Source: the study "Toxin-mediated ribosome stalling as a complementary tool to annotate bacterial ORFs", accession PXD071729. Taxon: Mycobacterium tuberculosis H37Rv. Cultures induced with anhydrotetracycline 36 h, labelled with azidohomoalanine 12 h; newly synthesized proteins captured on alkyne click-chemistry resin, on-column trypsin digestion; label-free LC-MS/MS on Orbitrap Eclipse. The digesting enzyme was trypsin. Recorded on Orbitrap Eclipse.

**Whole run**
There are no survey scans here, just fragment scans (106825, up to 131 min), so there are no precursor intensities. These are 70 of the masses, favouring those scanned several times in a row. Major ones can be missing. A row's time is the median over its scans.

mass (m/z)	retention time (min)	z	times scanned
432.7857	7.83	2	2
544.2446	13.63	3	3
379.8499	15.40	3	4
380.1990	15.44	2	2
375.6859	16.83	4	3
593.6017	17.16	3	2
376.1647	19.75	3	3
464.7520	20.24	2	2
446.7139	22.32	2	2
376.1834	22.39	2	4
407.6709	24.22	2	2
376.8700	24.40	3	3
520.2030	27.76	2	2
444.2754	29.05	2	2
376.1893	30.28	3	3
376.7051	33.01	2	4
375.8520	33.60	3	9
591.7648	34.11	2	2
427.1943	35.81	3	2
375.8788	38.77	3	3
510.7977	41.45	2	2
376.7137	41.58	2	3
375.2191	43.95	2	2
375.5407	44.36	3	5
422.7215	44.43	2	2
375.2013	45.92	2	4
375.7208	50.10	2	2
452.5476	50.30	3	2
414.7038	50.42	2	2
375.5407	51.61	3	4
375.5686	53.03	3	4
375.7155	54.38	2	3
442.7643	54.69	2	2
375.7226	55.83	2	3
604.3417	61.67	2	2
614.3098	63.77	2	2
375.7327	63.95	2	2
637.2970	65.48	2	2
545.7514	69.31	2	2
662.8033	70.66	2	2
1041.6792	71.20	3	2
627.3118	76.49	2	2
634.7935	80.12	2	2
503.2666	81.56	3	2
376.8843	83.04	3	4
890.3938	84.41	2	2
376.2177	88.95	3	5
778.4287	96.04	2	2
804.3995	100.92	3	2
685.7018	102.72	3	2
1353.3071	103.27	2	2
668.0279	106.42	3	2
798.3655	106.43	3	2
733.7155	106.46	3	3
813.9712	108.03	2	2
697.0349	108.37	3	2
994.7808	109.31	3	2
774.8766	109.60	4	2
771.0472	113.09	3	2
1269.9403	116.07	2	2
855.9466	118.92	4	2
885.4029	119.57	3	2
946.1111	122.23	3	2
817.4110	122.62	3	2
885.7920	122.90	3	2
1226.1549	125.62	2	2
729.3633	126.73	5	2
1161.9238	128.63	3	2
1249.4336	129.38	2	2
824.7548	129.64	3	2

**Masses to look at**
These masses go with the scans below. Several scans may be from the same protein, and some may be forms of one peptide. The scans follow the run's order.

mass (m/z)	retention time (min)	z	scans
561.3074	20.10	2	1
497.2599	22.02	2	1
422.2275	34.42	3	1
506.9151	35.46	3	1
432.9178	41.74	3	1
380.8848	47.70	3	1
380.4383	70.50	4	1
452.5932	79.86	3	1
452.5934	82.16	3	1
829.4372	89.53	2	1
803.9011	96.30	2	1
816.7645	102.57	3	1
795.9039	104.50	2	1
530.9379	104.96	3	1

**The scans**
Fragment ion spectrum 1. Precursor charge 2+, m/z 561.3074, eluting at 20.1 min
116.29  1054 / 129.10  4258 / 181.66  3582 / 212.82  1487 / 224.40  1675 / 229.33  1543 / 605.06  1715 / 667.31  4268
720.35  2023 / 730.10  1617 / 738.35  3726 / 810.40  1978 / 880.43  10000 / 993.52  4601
Best candidate: KLAAAPEHER
Reliability: very likely, 90%
Matched peaks:
116.29  1054 <n/a> / 129.10  4258 <n/a> / 181.66  3582 <n/a> / 212.82  1487 <n/a> / 224.40  1675 <n/a> / 229.33  1543 <n/a> / 605.06  1715 <n/a> / 667.31  4268 <y5>
720.35  2023 <y6-H2O> / 730.10  1617 <n/a> / 738.35  3726 <y6> / 810.40  1978 <n/a> / 880.43  10000 <y8> / 993.52  4601 <y9>

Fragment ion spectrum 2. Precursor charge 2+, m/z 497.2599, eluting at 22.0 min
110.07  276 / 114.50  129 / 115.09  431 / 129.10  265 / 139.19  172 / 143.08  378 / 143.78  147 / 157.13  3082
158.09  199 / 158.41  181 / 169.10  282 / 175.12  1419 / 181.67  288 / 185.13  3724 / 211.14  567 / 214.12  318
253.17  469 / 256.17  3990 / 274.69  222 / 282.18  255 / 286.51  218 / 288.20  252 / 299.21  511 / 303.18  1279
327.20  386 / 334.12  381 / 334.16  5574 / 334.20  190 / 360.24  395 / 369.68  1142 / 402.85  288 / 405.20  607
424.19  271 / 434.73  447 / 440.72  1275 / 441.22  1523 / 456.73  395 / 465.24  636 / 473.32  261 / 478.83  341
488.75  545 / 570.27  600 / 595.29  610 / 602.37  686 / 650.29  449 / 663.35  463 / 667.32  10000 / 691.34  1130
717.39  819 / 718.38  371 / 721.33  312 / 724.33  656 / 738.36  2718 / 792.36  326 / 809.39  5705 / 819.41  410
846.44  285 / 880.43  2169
Against scan 1, the neutral mass is about 128.10 Da lighter. Recurring here: scan 1's y5, y6 and y8.
Best candidate: LAAAPEHER
Reliability: near certain, 99%
Matched peaks:
110.07  276 <H immonium> / 114.50  129 <n/a> / 115.09  431 <internal-AA-CO> / 129.10  265 <n/a> / 139.19  172 <n/a> / 143.08  378 <internal-AA> / 143.78  147 <n/a> / 157.13  3082 <a2>
158.09  199 <y1-NH3> / 158.41  181 <n/a> / 169.10  282 <internal-AP> / 175.12  1419 <y1> / 181.67  288 <n/a> / 185.13  3724 <b2> / 211.14  567 <n/a> / 214.12  318 <internal-AAA>
253.17  469 <n/a> / 256.17  3990 <b3> / 274.69  222 <n/a> / 282.18  255 <n/a> / 286.51  218 <n/a> / 288.20  252 <n/a> / 299.21  511 <a4> / 303.18  1279 <n/a>
327.20  386 <b4> / 334.12  381 <n/a> / 334.16  5574 <y5 2+> / 334.20  190 <n/a> / 360.24  395 <n/a> / 369.68  1142 <y6 2+> / 402.85  288 <n/a> / 405.20  607 <y7 2+>
424.19  271 <y3-NH3> / 434.73  447 <n/a> / 440.72  1275 <y8 2+> / 441.22  1523 <y3> / 456.73  395 <n/a> / 465.24  636 <n/a> / 473.32  261 <n/a> / 478.83  341 <n/a>
488.75  545 <p-NH3 2+> / 570.27  600 <y4> / 595.29  610 <n/a> / 602.37  686 <n/a> / 650.29  449 <y5-NH3> / 663.35  463 <n/a> / 667.32  10000 <y5> / 691.34  1130 <n/a>
717.39  819 <n/a> / 718.38  371 <n/a> / 721.33  312 <y6-NH3> / 724.33  656 <n/a> / 738.36  2718 <y6> / 792.36  326 <y7-NH3> / 809.39  5705 <y7> / 819.41  410 <b8>
846.44  285 <n/a> / 880.43  2169 <y8>

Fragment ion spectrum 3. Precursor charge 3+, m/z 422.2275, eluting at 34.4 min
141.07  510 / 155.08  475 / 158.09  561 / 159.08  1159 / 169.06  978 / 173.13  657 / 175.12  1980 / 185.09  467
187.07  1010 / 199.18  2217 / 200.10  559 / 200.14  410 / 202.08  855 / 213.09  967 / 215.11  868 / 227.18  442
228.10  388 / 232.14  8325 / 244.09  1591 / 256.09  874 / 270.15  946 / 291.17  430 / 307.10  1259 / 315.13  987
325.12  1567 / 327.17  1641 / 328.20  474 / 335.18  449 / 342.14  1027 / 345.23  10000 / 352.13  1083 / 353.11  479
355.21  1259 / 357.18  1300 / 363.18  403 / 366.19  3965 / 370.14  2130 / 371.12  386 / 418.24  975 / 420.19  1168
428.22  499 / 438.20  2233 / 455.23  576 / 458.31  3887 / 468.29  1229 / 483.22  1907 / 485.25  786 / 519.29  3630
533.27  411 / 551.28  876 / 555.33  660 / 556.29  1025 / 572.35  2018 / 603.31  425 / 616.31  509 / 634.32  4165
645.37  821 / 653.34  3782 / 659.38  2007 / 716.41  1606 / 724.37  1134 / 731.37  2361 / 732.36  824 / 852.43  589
Best candidate: LLDAGAAPAGHGSK
Reliability: very likely, 90%
Matched peaks:
141.07  510 <n/a> / 155.08  475 <n/a> / 158.09  561 <n/a> / 159.08  1159 <n/a> / 169.06  978 <n/a> / 173.13  657 <n/a> / 175.12  1980 <n/a> / 185.09  467 <n/a>
187.07  1010 <n/a> / 199.18  2217 <a2> / 200.10  559 <n/a> / 200.14  410 <n/a> / 202.08  855 <n/a> / 213.09  967 <n/a> / 215.11  868 <n/a> / 227.18  442 <b2>
228.10  388 <n/a> / 232.14  8325 <n/a> / 244.09  1591 <n/a> / 256.09  874 <n/a> / 270.15  946 <n/a> / 291.17  430 <y3> / 307.10  1259 <n/a> / 315.13  987 <n/a>
325.12  1567 <n/a> / 327.17  1641 <y7 2+> / 328.20  474 <n/a> / 335.18  449 <n/a> / 342.14  1027 <n/a> / 345.23  10000 <n/a> / 352.13  1083 <n/a> / 353.11  479 <n/a>
355.21  1259 <n/a> / 357.18  1300 <n/a> / 363.18  403 <n/a> / 366.19  3965 <n/a> / 370.14  2130 <n/a> / 371.12  386 <n/a> / 418.24  975 <n/a> / 420.19  1168 <n/a>
428.22  499 <y4> / 438.20  2233 <n/a> / 455.23  576 <n/a> / 458.31  3887 <n/a> / 468.29  1229 <n/a> / 483.22  1907 <n/a> / 485.25  786 <y5> / 519.29  3630 <n/a>
533.27  411 <n/a> / 551.28  876 <n/a> / 555.33  660 <n/a> / 556.29  1025 <y6> / 572.35  2018 <n/a> / 603.31  425 <n/a> / 616.31  509 <n/a> / 634.32  4165 <n/a>
645.37  821 <n/a> / 653.34  3782 <y7> / 659.38  2007 <n/a> / 716.41  1606 <n/a> / 724.37  1134 <y8> / 731.37  2361 <n/a> / 732.36  824 <n/a> / 852.43  589 <y10>

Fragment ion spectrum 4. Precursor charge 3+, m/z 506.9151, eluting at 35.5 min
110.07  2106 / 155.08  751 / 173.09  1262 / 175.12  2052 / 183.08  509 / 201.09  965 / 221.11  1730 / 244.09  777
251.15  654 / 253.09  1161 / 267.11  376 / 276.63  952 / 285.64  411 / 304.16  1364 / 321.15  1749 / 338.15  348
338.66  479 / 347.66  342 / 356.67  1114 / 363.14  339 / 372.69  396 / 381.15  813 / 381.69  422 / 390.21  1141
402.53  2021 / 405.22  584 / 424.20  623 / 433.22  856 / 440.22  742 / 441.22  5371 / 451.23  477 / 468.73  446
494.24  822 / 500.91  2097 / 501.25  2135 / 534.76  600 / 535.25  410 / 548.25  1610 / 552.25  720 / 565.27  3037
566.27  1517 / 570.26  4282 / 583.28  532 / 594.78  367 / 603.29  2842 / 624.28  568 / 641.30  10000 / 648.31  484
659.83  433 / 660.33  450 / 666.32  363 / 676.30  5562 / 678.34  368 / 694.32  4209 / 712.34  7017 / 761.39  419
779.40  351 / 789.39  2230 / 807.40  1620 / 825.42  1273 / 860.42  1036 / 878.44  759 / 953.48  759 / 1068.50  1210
Best candidate: EALHDQLAAEHER
Reliability: near certain, 99%
Matched peaks:
110.07  2106 <H immonium> / 155.08  751 <n/a> / 173.09  1262 <a2> / 175.12  2052 <y1> / 183.08  509 <b2-H2O> / 201.09  965 <b2> / 221.11  1730 <y3 2+> / 244.09  777 <internal-DQ>
251.15  654 <internal-LH> / 253.09  1161 <internal-HD> / 267.11  376 <internal-EH> / 276.63  952 <y4-H2O 2+> / 285.64  411 <y4 2+> / 304.16  1364 <y2> / 321.15  1749 <y5 2+> / 338.15  348 <internal-AEH>
338.66  479 <b6-H2O 2+> / 347.66  342 <b6 2+> / 356.67  1114 <y6 2+> / 363.14  339 <n/a> / 372.69  396 <n/a> / 381.15  813 <internal-HDQ> / 381.69  422 <n/a> / 390.21  1141 <n/a>
402.53  2021 <y10 3+> / 405.22  584 <n/a> / 424.20  623 <y3-NH3> / 433.22  856 <b4-H2O> / 440.22  742 <y11 3+> / 441.22  5371 <y3> / 451.23  477 <b4> / 468.73  446 <y8-NH3 2+>
494.24  822 <internal-LHDQ> / 500.91  2097 <p-H2O 3+> / 501.25  2135 <p-H2O 3+ iso1> / 534.76  600 <y9 2+> / 535.25  410 <n/a> / 548.25  1610 <b5-H2O> / 552.25  720 <y4-H2O> / 565.27  3037 <n/a>
566.27  1517 <n/a> / 570.26  4282 <y4> / 583.28  532 <n/a> / 594.78  367 <y10-NH3 2+> / 603.29  2842 <y10 2+> / 624.28  568 <y5-NH3> / 641.30  10000 <y5> / 648.31  484 <n/a>
659.83  433 <y11 2+> / 660.33  450 <y11 2+ iso1> / 666.32  363 <a6> / 676.30  5562 <b6-H2O> / 678.34  368 <n/a> / 694.32  4209 <b6> / 712.34  7017 <y6> / 761.39  419 <n/a>
779.40  351 <a7> / 789.39  2230 <b7-H2O> / 807.40  1620 <b7> / 825.42  1273 <y7> / 860.42  1036 <b8-H2O> / 878.44  759 <b8> / 953.48  759 <y8> / 1068.50  1210 <y9>

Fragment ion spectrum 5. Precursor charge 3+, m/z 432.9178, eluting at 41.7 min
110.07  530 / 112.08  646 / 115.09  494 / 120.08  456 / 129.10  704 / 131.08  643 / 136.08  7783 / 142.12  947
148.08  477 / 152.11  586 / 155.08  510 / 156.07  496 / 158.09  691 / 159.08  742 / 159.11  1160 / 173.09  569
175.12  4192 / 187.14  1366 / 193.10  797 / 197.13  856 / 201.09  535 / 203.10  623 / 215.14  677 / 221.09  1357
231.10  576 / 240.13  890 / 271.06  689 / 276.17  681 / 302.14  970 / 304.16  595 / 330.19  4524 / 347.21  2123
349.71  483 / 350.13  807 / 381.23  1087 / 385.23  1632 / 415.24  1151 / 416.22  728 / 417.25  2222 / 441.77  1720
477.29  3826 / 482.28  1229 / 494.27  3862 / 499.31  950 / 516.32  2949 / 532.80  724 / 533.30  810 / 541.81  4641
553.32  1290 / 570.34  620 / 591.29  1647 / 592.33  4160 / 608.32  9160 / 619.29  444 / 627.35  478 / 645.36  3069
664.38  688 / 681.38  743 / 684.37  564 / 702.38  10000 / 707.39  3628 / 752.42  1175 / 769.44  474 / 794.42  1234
Best candidate: LTEALAQAPARR
Reliability: near certain, 99%
Matched peaks:
110.07  530 <n/a> / 112.08  646 <n/a> / 115.09  494 <n/a> / 120.08  456 <n/a> / 129.10  704 <n/a> / 131.08  643 <n/a> / 136.08  7783 <n/a> / 142.12  947 <n/a>
148.08  477 <n/a> / 152.11  586 <n/a> / 155.08  510 <n/a> / 156.07  496 <n/a> / 158.09  691 <y1-NH3> / 159.08  742 <n/a> / 159.11  1160 <n/a> / 173.09  569 <n/a>
175.12  4192 <y1> / 187.14  1366 <a2> / 193.10  797 <n/a> / 197.13  856 <b2-H2O> / 201.09  535 <n/a> / 203.10  623 <n/a> / 215.14  677 <b2> / 221.09  1357 <n/a>
231.10  576 <n/a> / 240.13  890 <internal-APA> / 271.06  689 <n/a> / 276.17  681 <n/a> / 302.14  970 <internal-TEA> / 304.16  595 <n/a> / 330.19  4524 <n/a> / 347.21  2123 <n/a>
349.71  483 <y6 2+> / 350.13  807 <n/a> / 381.23  1087 <n/a> / 385.23  1632 <y7 2+> / 415.24  1151 <n/a> / 416.22  728 <n/a> / 417.25  2222 <n/a> / 441.77  1720 <y8 2+>
477.29  3826 <y9 2+> / 482.28  1229 <y4-NH3> / 494.27  3862 <n/a> / 499.31  950 <y4> / 516.32  2949 <n/a> / 532.80  724 <y10-H2O 2+> / 533.30  810 <y10-H2O 2+ iso1> / 541.81  4641 <y10 2+>
553.32  1290 <y5-NH3> / 570.34  620 <n/a> / 591.29  1647 <n/a> / 592.33  4160 <y11 2+> / 608.32  9160 <n/a> / 619.29  444 <n/a> / 627.35  478 <n/a> / 645.36  3069 <n/a>
664.38  688 <n/a> / 681.38  743 <y6-NH3> / 684.37  564 <n/a> / 702.38  10000 <n/a> / 707.39  3628 <n/a> / 752.42  1175 <y7-NH3> / 769.44  474 <y7> / 794.42  1234 <n/a>
Further peaks fit a co-eluting peptide: YGEVLER, charge 2, m/z 433.22; its peaks: b2 221.09; y2 304.16; b3 350.13; y3 417.25; y4 516.32; y5 645.36; y6 702.38

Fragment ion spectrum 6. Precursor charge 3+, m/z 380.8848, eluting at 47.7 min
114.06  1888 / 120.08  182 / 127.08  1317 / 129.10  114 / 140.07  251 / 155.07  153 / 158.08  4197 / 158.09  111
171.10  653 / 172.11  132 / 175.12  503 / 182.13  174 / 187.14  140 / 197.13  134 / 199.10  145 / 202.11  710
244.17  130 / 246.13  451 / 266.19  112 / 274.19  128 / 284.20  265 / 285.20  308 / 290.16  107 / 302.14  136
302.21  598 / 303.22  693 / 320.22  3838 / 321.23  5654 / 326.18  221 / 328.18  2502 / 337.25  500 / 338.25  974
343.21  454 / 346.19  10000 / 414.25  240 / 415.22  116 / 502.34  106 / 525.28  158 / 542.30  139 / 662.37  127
Best candidate: LTEALAQAPAR
Reliability: very likely, 90%
Matched peaks:
114.06  1888 <n/a> / 120.08  182 <n/a> / 127.08  1317 <n/a> / 129.10  114 <n/a> / 140.07  251 <n/a> / 155.07  153 <n/a> / 158.08  4197 <n/a> / 158.09  111 <y1-NH3>
171.10  653 <n/a> / 172.11  132 <y3 2+> / 175.12  503 <y1> / 182.13  174 <n/a> / 187.14  140 <a2> / 197.13  134 <b2-H2O> / 199.10  145 <n/a> / 202.11  710 <n/a>
244.17  130 <n/a> / 246.13  451 <n/a> / 266.19  112 <n/a> / 274.19  128 <n/a> / 284.20  265 <n/a> / 285.20  308 <n/a> / 290.16  107 <n/a> / 302.14  136 <n/a>
302.21  598 <n/a> / 303.22  693 <n/a> / 320.22  3838 <n/a> / 321.23  5654 <n/a> / 326.18  221 <y3-NH3> / 328.18  2502 <n/a> / 337.25  500 <n/a> / 338.25  974 <n/a>
343.21  454 <y3> / 346.19  10000 <n/a> / 414.25  240 <y4> / 415.22  116 <b4> / 502.34  106 <n/a> / 525.28  158 <y5-NH3> / 542.30  139 <y5> / 662.37  127 <n/a>

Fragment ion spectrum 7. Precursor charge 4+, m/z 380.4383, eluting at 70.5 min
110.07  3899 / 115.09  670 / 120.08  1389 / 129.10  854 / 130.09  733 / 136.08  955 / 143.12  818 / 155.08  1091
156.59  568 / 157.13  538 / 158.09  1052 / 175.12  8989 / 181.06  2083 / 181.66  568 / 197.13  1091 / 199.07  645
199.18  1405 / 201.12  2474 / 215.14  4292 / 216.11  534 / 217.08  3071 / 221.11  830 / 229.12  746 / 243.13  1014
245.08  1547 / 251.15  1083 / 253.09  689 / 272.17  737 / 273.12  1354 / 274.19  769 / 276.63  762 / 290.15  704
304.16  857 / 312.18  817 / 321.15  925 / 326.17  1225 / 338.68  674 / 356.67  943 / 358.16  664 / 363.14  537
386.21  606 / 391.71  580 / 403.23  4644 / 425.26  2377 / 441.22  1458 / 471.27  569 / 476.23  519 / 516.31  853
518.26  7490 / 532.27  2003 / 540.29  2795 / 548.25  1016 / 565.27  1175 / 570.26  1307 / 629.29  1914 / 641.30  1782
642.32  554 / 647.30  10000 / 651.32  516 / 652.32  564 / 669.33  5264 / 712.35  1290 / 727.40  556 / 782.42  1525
Same neutral mass as scan 4, at another charge, but 35 min later. Shared peaks include that scan's y2, y3, y3 2+, y4, y5, y5 2+, y6 and y6 2+.
Best candidate: EALHDQLAAEHER
Reliability: near certain, 99%
Matched peaks:
110.07  3899 <H immonium> / 115.09  670 <n/a> / 120.08  1389 <n/a> / 129.10  854 <n/a> / 130.09  733 <n/a> / 136.08  955 <n/a> / 143.12  818 <n/a> / 155.08  1091 <n/a>
156.59  568 <n/a> / 157.13  538 <n/a> / 158.09  1052 <y1-NH3> / 175.12  8989 <y1> / 181.06  2083 <n/a> / 181.66  568 <n/a> / 197.13  1091 <n/a> / 199.07  645 <n/a>
199.18  1405 <n/a> / 201.12  2474 <n/a> / 215.14  4292 <n/a> / 216.11  534 <n/a> / 217.08  3071 <n/a> / 221.11  830 <y3 2+> / 229.12  746 <n/a> / 243.13  1014 <n/a>
245.08  1547 <n/a> / 251.15  1083 <n/a> / 253.09  689 <n/a> / 272.17  737 <n/a> / 273.12  1354 <n/a> / 274.19  769 <n/a> / 276.63  762 <y4-H2O 2+> / 290.15  704 <n/a>
304.16  857 <y2> / 312.18  817 <n/a> / 321.15  925 <y5 2+> / 326.17  1225 <n/a> / 338.68  674 <n/a> / 356.67  943 <y6 2+> / 358.16  664 <n/a> / 363.14  537 <n/a>
386.21  606 <n/a> / 391.71  580 <n/a> / 403.23  4644 <n/a> / 425.26  2377 <n/a> / 441.22  1458 <y3> / 471.27  569 <n/a> / 476.23  519 <n/a> / 516.31  853 <n/a>
518.26  7490 <n/a> / 532.27  2003 <n/a> / 540.29  2795 <n/a> / 548.25  1016 <b5-H2O> / 565.27  1175 <n/a> / 570.26  1307 <y4> / 629.29  1914 <n/a> / 641.30  1782 <y5>
642.32  554 <n/a> / 647.30  10000 <n/a> / 651.32  516 <y11-NH3 2+> / 652.32  564 <n/a> / 669.33  5264 <n/a> / 712.35  1290 <y6> / 727.40  556 <n/a> / 782.42  1525 <n/a>
Further peaks fit a co-eluting peptide: DEIIEDLHR, charge 3, m/z 380.53; its peaks: b2 245.08; y2 312.18; b3 358.16; y3 425.26; y4 540.29; y5 669.33; y6 782.42

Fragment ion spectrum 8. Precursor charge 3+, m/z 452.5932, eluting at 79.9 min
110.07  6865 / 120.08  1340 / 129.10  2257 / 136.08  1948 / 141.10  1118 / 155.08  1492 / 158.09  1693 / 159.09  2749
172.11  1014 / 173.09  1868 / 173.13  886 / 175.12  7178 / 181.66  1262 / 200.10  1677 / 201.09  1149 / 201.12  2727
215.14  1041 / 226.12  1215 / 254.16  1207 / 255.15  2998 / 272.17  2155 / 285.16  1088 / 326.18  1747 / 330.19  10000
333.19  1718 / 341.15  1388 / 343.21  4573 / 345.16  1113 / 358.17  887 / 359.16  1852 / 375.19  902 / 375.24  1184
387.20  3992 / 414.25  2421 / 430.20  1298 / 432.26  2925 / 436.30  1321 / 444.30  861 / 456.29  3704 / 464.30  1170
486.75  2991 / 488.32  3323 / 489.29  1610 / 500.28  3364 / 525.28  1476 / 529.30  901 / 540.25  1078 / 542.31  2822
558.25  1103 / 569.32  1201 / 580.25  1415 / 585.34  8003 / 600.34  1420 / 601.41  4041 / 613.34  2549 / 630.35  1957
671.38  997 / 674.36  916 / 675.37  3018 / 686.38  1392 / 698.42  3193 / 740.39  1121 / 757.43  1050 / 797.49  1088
Compared with scan 6, this peptide measures about 215.13 Da heavier. Shared peaks include scan 6's y1, y3, y3 2+, y4 and y5. Moved by the same mass: that scan's b4 to 630.35 (b6 here).
Best candidate: SKLTEALAQAPAR
Reliability: near certain, 98%
Matched peaks:
110.07  6865 <n/a> / 120.08  1340 <n/a> / 129.10  2257 <n/a> / 136.08  1948 <n/a> / 141.10  1118 <n/a> / 155.08  1492 <n/a> / 158.09  1693 <y1-NH3> / 159.09  2749 <n/a>
172.11  1014 <y3 2+> / 173.09  1868 <n/a> / 173.13  886 <n/a> / 175.12  7178 <y1> / 181.66  1262 <n/a> / 200.10  1677 <n/a> / 201.09  1149 <n/a> / 201.12  2727 <n/a>
215.14  1041 <n/a> / 226.12  1215 <n/a> / 254.16  1207 <n/a> / 255.15  2998 <n/a> / 272.17  2155 <n/a> / 285.16  1088 <n/a> / 326.18  1747 <y3-NH3> / 330.19  10000 <n/a>
333.19  1718 <n/a> / 341.15  1388 <n/a> / 343.21  4573 <y3> / 345.16  1113 <n/a> / 358.17  887 <n/a> / 359.16  1852 <n/a> / 375.19  902 <n/a> / 375.24  1184 <n/a>
387.20  3992 <n/a> / 414.25  2421 <y4> / 430.20  1298 <n/a> / 432.26  2925 <n/a> / 436.30  1321 <n/a> / 444.30  861 <n/a> / 456.29  3704 <n/a> / 464.30  1170 <n/a>
486.75  2991 <n/a> / 488.32  3323 <n/a> / 489.29  1610 <n/a> / 500.28  3364 <n/a> / 525.28  1476 <y5-NH3> / 529.30  901 <n/a> / 540.25  1078 <n/a> / 542.31  2822 <y5>
558.25  1103 <n/a> / 569.32  1201 <n/a> / 580.25  1415 <n/a> / 585.34  8003 <n/a> / 600.34  1420 <n/a> / 601.41  4041 <n/a> / 613.34  2549 <y6> / 630.35  1957 <b6>
671.38  997 <n/a> / 674.36  916 <n/a> / 675.37  3018 <n/a> / 686.38  1392 <n/a> / 698.42  3193 <n/a> / 740.39  1121 <n/a> / 757.43  1050 <n/a> / 797.49  1088 <n/a>
Further peaks fit a co-eluting peptide: AESAAQVIELAPR, charge 3, m/z 452.25; its peaks: b2 201.09; y2 272.17; b4 359.16; y4 456.29; b6 558.25; y5 585.34; y6 698.42; y7 797.49

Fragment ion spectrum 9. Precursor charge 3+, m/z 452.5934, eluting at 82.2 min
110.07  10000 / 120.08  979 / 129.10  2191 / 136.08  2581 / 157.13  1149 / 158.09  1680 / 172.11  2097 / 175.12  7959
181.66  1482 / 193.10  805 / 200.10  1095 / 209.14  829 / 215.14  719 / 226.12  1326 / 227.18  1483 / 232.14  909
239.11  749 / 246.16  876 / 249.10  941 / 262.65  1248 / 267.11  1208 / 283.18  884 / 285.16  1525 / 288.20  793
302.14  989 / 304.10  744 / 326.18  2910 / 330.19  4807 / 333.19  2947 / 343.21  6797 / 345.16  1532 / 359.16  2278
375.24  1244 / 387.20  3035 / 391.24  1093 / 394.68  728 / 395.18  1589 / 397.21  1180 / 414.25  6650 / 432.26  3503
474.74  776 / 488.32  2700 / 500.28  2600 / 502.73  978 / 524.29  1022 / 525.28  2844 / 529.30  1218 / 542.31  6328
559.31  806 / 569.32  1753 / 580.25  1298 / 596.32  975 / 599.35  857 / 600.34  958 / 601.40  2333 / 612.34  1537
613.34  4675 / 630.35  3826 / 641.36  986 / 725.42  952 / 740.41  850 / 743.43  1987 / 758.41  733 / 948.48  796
Same precursor as scan 8, but 2 min later. Recurring here: that scan's b6, y1, y3, y3 2+, y4, y5 and y6.
Best candidate: SKLTEALAQAPAR
Reliability: near certain, 98%
Matched peaks:
110.07  10000 <n/a> / 120.08  979 <n/a> / 129.10  2191 <n/a> / 136.08  2581 <n/a> / 157.13  1149 <n/a> / 158.09  1680 <y1-NH3> / 172.11  2097 <y3 2+> / 175.12  7959 <y1>
181.66  1482 <n/a> / 193.10  805 <n/a> / 200.10  1095 <internal-AQ> / 209.14  829 <n/a> / 215.14  719 <internal-LT> / 226.12  1326 <n/a> / 227.18  1483 <n/a> / 232.14  909 <n/a>
239.11  749 <n/a> / 246.16  876 <y2> / 249.10  941 <n/a> / 262.65  1248 <n/a> / 267.11  1208 <n/a> / 283.18  884 <n/a> / 285.16  1525 <n/a> / 288.20  793 <n/a>
302.14  989 <internal-TEA> / 304.10  744 <n/a> / 326.18  2910 <y3-NH3> / 330.19  4807 <n/a> / 333.19  2947 <n/a> / 343.21  6797 <y3> / 345.16  1532 <n/a> / 359.16  2278 <n/a>
375.24  1244 <n/a> / 387.20  3035 <n/a> / 391.24  1093 <n/a> / 394.68  728 <n/a> / 395.18  1589 <n/a> / 397.21  1180 <n/a> / 414.25  6650 <y4> / 432.26  3503 <n/a>
474.74  776 <n/a> / 488.32  2700 <n/a> / 500.28  2600 <n/a> / 502.73  978 <n/a> / 524.29  1022 <n/a> / 525.28  2844 <y5-NH3> / 529.30  1218 <n/a> / 542.31  6328 <y5>
559.31  806 <b5> / 569.32  1753 <n/a> / 580.25  1298 <n/a> / 596.32  975 <y6-NH3> / 599.35  857 <n/a> / 600.34  958 <n/a> / 601.40  2333 <n/a> / 612.34  1537 <b6-H2O>
613.34  4675 <y6> / 630.35  3826 <b6> / 641.36  986 <n/a> / 725.42  952 <b7-H2O> / 740.41  850 <n/a> / 743.43  1987 <b7> / 758.41  733 <n/a> / 948.48  796 <n/a>
Further peaks fit a co-eluting peptide: HEQGAGHAASGYAHVTGR, charge 4, m/z 452.22; its peaks: y2 232.14; b2 267.11; y3 333.19; y4 432.26; y5 569.32; b6 580.25

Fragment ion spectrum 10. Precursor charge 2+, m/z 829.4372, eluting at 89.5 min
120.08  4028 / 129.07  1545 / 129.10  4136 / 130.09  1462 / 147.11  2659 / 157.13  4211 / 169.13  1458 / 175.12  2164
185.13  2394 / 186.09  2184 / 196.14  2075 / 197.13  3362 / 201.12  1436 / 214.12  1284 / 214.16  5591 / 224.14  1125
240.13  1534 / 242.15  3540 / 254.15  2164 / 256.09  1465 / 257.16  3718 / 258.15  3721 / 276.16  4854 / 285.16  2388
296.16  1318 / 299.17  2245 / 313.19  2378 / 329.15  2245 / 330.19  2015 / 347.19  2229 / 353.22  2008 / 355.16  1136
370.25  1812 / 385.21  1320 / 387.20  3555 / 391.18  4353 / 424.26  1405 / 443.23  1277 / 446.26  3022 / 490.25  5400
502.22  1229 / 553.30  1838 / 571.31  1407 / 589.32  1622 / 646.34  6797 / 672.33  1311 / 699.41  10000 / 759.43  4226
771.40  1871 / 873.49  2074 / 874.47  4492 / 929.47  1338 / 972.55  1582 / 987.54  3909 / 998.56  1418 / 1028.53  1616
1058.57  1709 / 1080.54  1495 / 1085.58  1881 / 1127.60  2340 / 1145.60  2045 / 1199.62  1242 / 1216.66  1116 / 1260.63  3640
Best candidate: IAGGVDSALDIGVVDEK
Reliability: near certain, 99%
Matched peaks:
120.08  4028 <n/a> / 129.07  1545 <internal-AG> / 129.10  4136 <y1-H2O> / 130.09  1462 <y1-NH3> / 147.11  2659 <y1> / 157.13  4211 <a2> / 169.13  1458 <n/a> / 175.12  2164 <n/a>
185.13  2394 <b2> / 186.09  2184 <internal-AGG> / 196.14  2075 <n/a> / 197.13  3362 <n/a> / 201.12  1436 <n/a> / 214.12  1284 <internal-GGV> / 214.16  5591 <a3> / 224.14  1125 <b3-H2O>
240.13  1534 <n/a> / 242.15  3540 <b3> / 254.15  2164 <n/a> / 256.09  1465 <n/a> / 257.16  3718 <n/a> / 258.15  3721 <y2-H2O> / 276.16  4854 <y2> / 285.16  2388 <internal-AGGV>
296.16  1318 <n/a> / 299.17  2245 <b4> / 313.19  2378 <n/a> / 329.15  2245 <internal-GGVD> / 330.19  2015 <n/a> / 347.19  2229 <n/a> / 353.22  2008 <n/a> / 355.16  1136 <n/a>
370.25  1812 <n/a> / 385.21  1320 <internal-DIGV> / 387.20  3555 <n/a> / 391.18  4353 <y3> / 424.26  1405 <n/a> / 443.23  1277 <n/a> / 446.26  3022 <n/a> / 490.25  5400 <y4>
502.22  1229 <n/a> / 553.30  1838 <n/a> / 571.31  1407 <y5-H2O> / 589.32  1622 <y5> / 646.34  6797 <y6> / 672.33  1311 <n/a> / 699.41  10000 <n/a> / 759.43  4226 <y7>
771.40  1871 <n/a> / 873.49  2074 <n/a> / 874.47  4492 <n/a> / 929.47  1338 <n/a> / 972.55  1582 <n/a> / 987.54  3909 <y9> / 998.56  1418 <n/a> / 1028.53  1616 <n/a>
1058.57  1709 <y10> / 1080.54  1495 <n/a> / 1085.58  1881 <n/a> / 1127.60  2340 <y11-H2O> / 1145.60  2045 <y11> / 1199.62  1242 <n/a> / 1216.66  1116 <n/a> / 1260.63  3640 <y12>
Further peaks fit a co-eluting peptide: QIAFNSGLEPGVVAEK, charge 2, m/z 829.94; its peaks: b3 313.19; y3 347.19; y4 446.26; y7 699.41; y10 998.56; y11 1085.58; y12 1199.62

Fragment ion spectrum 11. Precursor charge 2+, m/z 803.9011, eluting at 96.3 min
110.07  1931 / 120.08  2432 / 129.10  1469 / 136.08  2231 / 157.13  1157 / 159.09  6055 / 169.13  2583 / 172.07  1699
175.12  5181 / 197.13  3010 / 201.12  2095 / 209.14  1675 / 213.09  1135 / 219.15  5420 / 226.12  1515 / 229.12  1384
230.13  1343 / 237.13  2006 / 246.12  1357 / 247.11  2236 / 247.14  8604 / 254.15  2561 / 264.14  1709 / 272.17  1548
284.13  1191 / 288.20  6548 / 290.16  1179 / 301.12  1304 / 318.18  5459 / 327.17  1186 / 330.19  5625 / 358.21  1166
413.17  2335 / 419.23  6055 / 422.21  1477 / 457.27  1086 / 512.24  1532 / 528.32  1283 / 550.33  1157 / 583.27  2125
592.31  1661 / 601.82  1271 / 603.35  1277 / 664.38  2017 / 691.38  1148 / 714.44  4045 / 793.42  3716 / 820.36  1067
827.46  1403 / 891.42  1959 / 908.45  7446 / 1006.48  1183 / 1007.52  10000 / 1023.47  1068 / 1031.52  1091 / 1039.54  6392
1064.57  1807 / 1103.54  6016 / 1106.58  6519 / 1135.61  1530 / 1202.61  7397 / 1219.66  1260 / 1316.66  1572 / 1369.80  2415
Best candidate: VFAWPDAEVAVM(+15.99)GAK
Reliability: near certain, 99%
Matched peaks:
110.07  1931 <n/a> / 120.08  2432 <F immonium> / 129.10  1469 <y1-H2O> / 136.08  2231 <n/a> / 157.13  1157 <n/a> / 159.09  6055 <W immonium> / 169.13  2583 <n/a> / 172.07  1699 <n/a>
175.12  5181 <n/a> / 197.13  3010 <n/a> / 201.12  2095 <y2-NH3> / 209.14  1675 <n/a> / 213.09  1135 <n/a> / 219.15  5420 <a2> / 226.12  1515 <n/a> / 229.12  1384 <n/a>
230.13  1343 <n/a> / 237.13  2006 <n/a> / 246.12  1357 <n/a> / 247.11  2236 <n/a> / 247.14  8604 <b2> / 254.15  2561 <n/a> / 264.14  1709 <n/a> / 272.17  1548 <n/a>
284.13  1191 <internal-PDA> / 288.20  6548 <n/a> / 290.16  1179 <n/a> / 301.12  1304 <n/a> / 318.18  5459 <b3> / 327.17  1186 <n/a> / 330.19  5625 <n/a> / 358.21  1166 <y4-CH4SO>
413.17  2335 <internal-PDAE> / 419.23  6055 <n/a> / 422.21  1477 <y4> / 457.27  1086 <n/a> / 512.24  1532 <internal-PDAEV> / 528.32  1283 <y6-CH4SO> / 550.33  1157 <n/a> / 583.27  2125 <internal-PDAEVA>
592.31  1661 <y6> / 601.82  1271 <n/a> / 603.35  1277 <n/a> / 664.38  2017 <n/a> / 691.38  1148 <y7> / 714.44  4045 <n/a> / 793.42  3716 <n/a> / 820.36  1067 <n/a>
827.46  1403 <y9-CH4SO> / 891.42  1959 <n/a> / 908.45  7446 <n/a> / 1006.48  1183 <y10> / 1007.52  10000 <n/a> / 1023.47  1068 <n/a> / 1031.52  1091 <n/a> / 1039.54  6392 <y11-CH4SO>
1064.57  1807 <n/a> / 1103.54  6016 <y11> / 1106.58  6519 <n/a> / 1135.61  1530 <n/a> / 1202.61  7397 <n/a> / 1219.66  1260 <n/a> / 1316.66  1572 <n/a> / 1369.80  2415 <n/a>

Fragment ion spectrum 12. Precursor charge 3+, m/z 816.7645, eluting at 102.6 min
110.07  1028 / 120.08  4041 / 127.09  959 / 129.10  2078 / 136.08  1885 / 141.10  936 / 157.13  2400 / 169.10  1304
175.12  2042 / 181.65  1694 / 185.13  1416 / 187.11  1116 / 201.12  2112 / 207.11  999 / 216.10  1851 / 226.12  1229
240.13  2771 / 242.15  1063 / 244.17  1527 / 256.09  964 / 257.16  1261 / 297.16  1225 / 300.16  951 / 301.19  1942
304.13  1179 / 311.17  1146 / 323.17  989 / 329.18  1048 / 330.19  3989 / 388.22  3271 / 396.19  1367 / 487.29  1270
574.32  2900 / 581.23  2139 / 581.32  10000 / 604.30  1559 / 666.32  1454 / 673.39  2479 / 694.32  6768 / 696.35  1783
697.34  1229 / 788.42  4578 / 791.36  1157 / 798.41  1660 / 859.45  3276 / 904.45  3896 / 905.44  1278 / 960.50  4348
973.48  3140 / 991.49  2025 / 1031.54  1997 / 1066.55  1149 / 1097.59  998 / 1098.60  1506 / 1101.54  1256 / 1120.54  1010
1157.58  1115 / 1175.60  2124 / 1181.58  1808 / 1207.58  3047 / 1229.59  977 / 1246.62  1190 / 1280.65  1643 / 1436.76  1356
Compared with scan 10, this peptide measures about 790.41 Da heavier. Shared peaks include scan 10's b2 and b3. Shifted by that mass: scan 10's y2 to 1066.55 (y9 here), y3 to 1181.58 (y10 here), y4 to 1280.65 (y11 here), y6 to 1436.76 (y13 here).
Best candidate: IAGGVDSALDIGVVDEKIDPAHTR
Reliability: very likely, 90%
Matched peaks:
110.07  1028 <H immonium> / 120.08  4041 <n/a> / 127.09  959 <n/a> / 129.10  2078 <n/a> / 136.08  1885 <n/a> / 141.10  936 <n/a> / 157.13  2400 <a2> / 169.10  1304 <n/a>
175.12  2042 <y1> / 181.65  1694 <n/a> / 185.13  1416 <b2> / 187.11  1116 <n/a> / 201.12  2112 <n/a> / 207.11  999 <n/a> / 216.10  1851 <n/a> / 226.12  1229 <n/a>
240.13  2771 <n/a> / 242.15  1063 <b3> / 244.17  1527 <n/a> / 256.09  964 <n/a> / 257.16  1261 <n/a> / 297.16  1225 <n/a> / 300.16  951 <internal-ALD> / 301.19  1942 <n/a>
304.13  1179 <n/a> / 311.17  1146 <n/a> / 323.17  989 <n/a> / 329.18  1048 <n/a> / 330.19  3989 <n/a> / 388.22  3271 <n/a> / 396.19  1367 <y3-NH3> / 487.29  1270 <n/a>
574.32  2900 <n/a> / 581.23  2139 <n/a> / 581.32  10000 <y5> / 604.30  1559 <n/a> / 666.32  1454 <n/a> / 673.39  2479 <n/a> / 694.32  6768 <n/a> / 696.35  1783 <y6>
697.34  1229 <n/a> / 788.42  4578 <n/a> / 791.36  1157 <n/a> / 798.41  1660 <n/a> / 859.45  3276 <n/a> / 904.45  3896 <n/a> / 905.44  1278 <n/a> / 960.50  4348 <n/a>
973.48  3140 <n/a> / 991.49  2025 <n/a> / 1031.54  1997 <n/a> / 1066.55  1149 <y9> / 1097.59  998 <n/a> / 1098.60  1506 <n/a> / 1101.54  1256 <n/a> / 1120.54  1010 <n/a>
1157.58  1115 <n/a> / 1175.60  2124 <n/a> / 1181.58  1808 <y10> / 1207.58  3047 <n/a> / 1229.59  977 <n/a> / 1246.62  1190 <n/a> / 1280.65  1643 <y11> / 1436.76  1356 <y13>

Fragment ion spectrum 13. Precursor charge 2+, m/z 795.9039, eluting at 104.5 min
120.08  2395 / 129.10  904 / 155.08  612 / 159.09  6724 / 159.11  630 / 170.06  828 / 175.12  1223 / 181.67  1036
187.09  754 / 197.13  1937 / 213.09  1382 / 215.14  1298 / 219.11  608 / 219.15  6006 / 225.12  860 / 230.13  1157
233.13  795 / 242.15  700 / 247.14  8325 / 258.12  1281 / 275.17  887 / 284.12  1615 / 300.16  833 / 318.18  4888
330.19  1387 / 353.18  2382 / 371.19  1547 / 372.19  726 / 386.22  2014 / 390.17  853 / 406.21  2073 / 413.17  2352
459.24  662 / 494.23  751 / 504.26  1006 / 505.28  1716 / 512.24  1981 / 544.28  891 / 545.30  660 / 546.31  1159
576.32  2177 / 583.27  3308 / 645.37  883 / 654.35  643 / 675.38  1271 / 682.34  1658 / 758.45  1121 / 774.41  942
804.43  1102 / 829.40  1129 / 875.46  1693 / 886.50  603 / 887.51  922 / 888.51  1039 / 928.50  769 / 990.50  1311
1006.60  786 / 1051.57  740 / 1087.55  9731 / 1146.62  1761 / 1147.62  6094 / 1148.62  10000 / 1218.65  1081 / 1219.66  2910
Relative to scan 11, the neutral mass is about 15.99 Da lighter. Recurring here: scan 11's b2 and b3. Moved by the same mass: scan 11's y4 to 406.21, y6 to 576.32, y7 to 675.38, y10 to 990.50, y11 to 1087.55.
Best candidate: VFAWPDAEVAVMGAK
Reliability: near certain, 99%
Matched peaks:
120.08  2395 <F immonium> / 129.10  904 <y1-H2O> / 155.08  612 <n/a> / 159.09  6724 <W immonium> / 159.11  630 <n/a> / 170.06  828 <n/a> / 175.12  1223 <n/a> / 181.67  1036 <n/a>
187.09  754 <n/a> / 197.13  1937 <n/a> / 213.09  1382 <internal-PD> / 215.14  1298 <n/a> / 219.11  608 <internal-FA> / 219.15  6006 <a2> / 225.12  860 <n/a> / 230.13  1157 <internal-AW-CO>
233.13  795 <n/a> / 242.15  700 <n/a> / 247.14  8325 <b2> / 258.12  1281 <internal-AW> / 275.17  887 <y3> / 284.12  1615 <internal-PDA> / 300.16  833 <internal-AEV> / 318.18  4888 <b3>
330.19  1387 <n/a> / 353.18  2382 <n/a> / 371.19  1547 <internal-AEVA> / 372.19  726 <n/a> / 386.22  2014 <n/a> / 390.17  853 <n/a> / 406.21  2073 <y4> / 413.17  2352 <internal-PDAE>
459.24  662 <n/a> / 494.23  751 <n/a> / 504.26  1006 <b4> / 505.28  1716 <y5> / 512.24  1981 <internal-PDAEV> / 544.28  891 <y11 2+> / 545.30  660 <n/a> / 546.31  1159 <n/a>
576.32  2177 <y6> / 583.27  3308 <internal-PDAEVA> / 645.37  883 <n/a> / 654.35  643 <n/a> / 675.38  1271 <y7> / 682.34  1658 <n/a> / 758.45  1121 <n/a> / 774.41  942 <n/a>
804.43  1102 <y8> / 829.40  1129 <n/a> / 875.46  1693 <y9> / 886.50  603 <n/a> / 887.51  922 <n/a> / 888.51  1039 <n/a> / 928.50  769 <n/a> / 990.50  1311 <y10>
1006.60  786 <n/a> / 1051.57  740 <n/a> / 1087.55  9731 <y11> / 1146.62  1761 <n/a> / 1147.62  6094 <n/a> / 1148.62  10000 <n/a> / 1218.65  1081 <n/a> / 1219.66  2910 <n/a>

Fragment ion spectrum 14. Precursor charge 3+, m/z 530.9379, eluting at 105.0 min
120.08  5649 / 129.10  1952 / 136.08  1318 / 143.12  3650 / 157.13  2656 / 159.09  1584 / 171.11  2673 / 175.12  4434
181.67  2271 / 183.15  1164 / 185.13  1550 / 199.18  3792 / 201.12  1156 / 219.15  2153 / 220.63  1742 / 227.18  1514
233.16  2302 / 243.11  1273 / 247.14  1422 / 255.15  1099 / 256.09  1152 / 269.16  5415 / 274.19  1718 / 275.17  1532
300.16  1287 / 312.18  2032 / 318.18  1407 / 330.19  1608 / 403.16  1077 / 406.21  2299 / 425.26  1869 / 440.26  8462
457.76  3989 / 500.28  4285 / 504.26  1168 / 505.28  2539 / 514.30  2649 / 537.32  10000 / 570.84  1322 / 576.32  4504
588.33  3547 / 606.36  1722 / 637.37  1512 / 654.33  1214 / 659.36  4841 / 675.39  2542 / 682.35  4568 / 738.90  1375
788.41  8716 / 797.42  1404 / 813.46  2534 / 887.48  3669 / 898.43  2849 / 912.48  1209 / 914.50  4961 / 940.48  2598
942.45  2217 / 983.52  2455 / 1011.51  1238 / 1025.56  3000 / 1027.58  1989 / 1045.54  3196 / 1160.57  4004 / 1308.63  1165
The same neutral mass as scan 13, in a different charge state and at about the same time. The peaks in common include scan 13's b2, b3, b4, y3, y4, y5, y6 and y7.
Best candidate: VFAWPDAEVAVMGAK
Reliability: near certain, 99%
Matched peaks:
120.08  5649 <F immonium> / 129.10  1952 <y1-H2O> / 136.08  1318 <n/a> / 143.12  3650 <n/a> / 157.13  2656 <n/a> / 159.09  1584 <W immonium> / 171.11  2673 <n/a> / 175.12  4434 <n/a>
181.67  2271 <n/a> / 183.15  1164 <n/a> / 185.13  1550 <n/a> / 199.18  3792 <n/a> / 201.12  1156 <y2-NH3> / 219.15  2153 <a2> / 220.63  1742 <n/a> / 227.18  1514 <n/a>
233.16  2302 <n/a> / 243.11  1273 <n/a> / 247.14  1422 <b2> / 255.15  1099 <n/a> / 256.09  1152 <n/a> / 269.16  5415 <n/a> / 274.19  1718 <n/a> / 275.17  1532 <y3>
300.16  1287 <n/a> / 312.18  2032 <n/a> / 318.18  1407 <b3> / 330.19  1608 <n/a> / 403.16  1077 <n/a> / 406.21  2299 <y4> / 425.26  1869 <n/a> / 440.26  8462 <n/a>
457.76  3989 <n/a> / 500.28  4285 <n/a> / 504.26  1168 <b4> / 505.28  2539 <y5> / 514.30  2649 <n/a> / 537.32  10000 <n/a> / 570.84  1322 <n/a> / 576.32  4504 <y6>
588.33  3547 <n/a> / 606.36  1722 <n/a> / 637.37  1512 <n/a> / 654.33  1214 <n/a> / 659.36  4841 <n/a> / 675.39  2542 <y7> / 682.35  4568 <n/a> / 738.90  1375 <n/a>
788.41  8716 <n/a> / 797.42  1404 <n/a> / 813.46  2534 <n/a> / 887.48  3669 <n/a> / 898.43  2849 <n/a> / 912.48  1209 <n/a> / 914.50  4961 <n/a> / 940.48  2598 <n/a>
942.45  2217 <n/a> / 983.52  2455 <n/a> / 1011.51  1238 <n/a> / 1025.56  3000 <n/a> / 1027.58  1989 <n/a> / 1045.54  3196 <n/a> / 1160.57  4004 <n/a> / 1308.63  1165 <n/a>
Further peaks fit a co-eluting peptide: VAIFDGTVEAYLHR, charge 3, m/z 530.95; its peaks: b2 171.11; y1 175.12; y2 312.18; y3 425.26; y4 588.33; y5 659.36; y6 788.41; y7 887.48; y9 1045.54; y10 1160.57

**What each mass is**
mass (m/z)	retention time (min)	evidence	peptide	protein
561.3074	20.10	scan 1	KLAAAPEHER	accD6
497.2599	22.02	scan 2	LAAAPEHER	accD6
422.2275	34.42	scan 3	LLDAGAAPAGHGSK	Rv2226 (or a close relative)
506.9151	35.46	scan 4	EALHDQLAAEHER	accD6
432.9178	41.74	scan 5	LTEALAQAPARR	accD6
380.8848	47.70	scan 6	LTEALAQAPAR	accD6
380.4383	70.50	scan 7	EALHDQLAAEHER	accD6
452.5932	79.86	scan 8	SKLTEALAQAPAR	accD6
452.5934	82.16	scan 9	SKLTEALAQAPAR	accD6
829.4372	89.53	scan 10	IAGGVDSALDIGVVDEK	accD6
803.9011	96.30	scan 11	VFAWPDAEVAVM(+15.99)GAK	accD6
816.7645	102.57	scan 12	IAGGVDSALDIGVVDEKIDPAHTR	accD6
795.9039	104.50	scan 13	VFAWPDAEVAVMGAK	accD6
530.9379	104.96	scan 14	VFAWPDAEVAVMGAK	accD6

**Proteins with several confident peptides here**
- Scans 1, 2, 4, 5, 6, 7, 8, 9, 10, 11, 12, 13 and 14: 9 peptides of Biotin-dependent acetyl-/propionyl-coenzyme A carboxylase beta6 subunit (accD6, P9WQH5). These scans cover residues 381-395 and 405-465 of its 473 residues.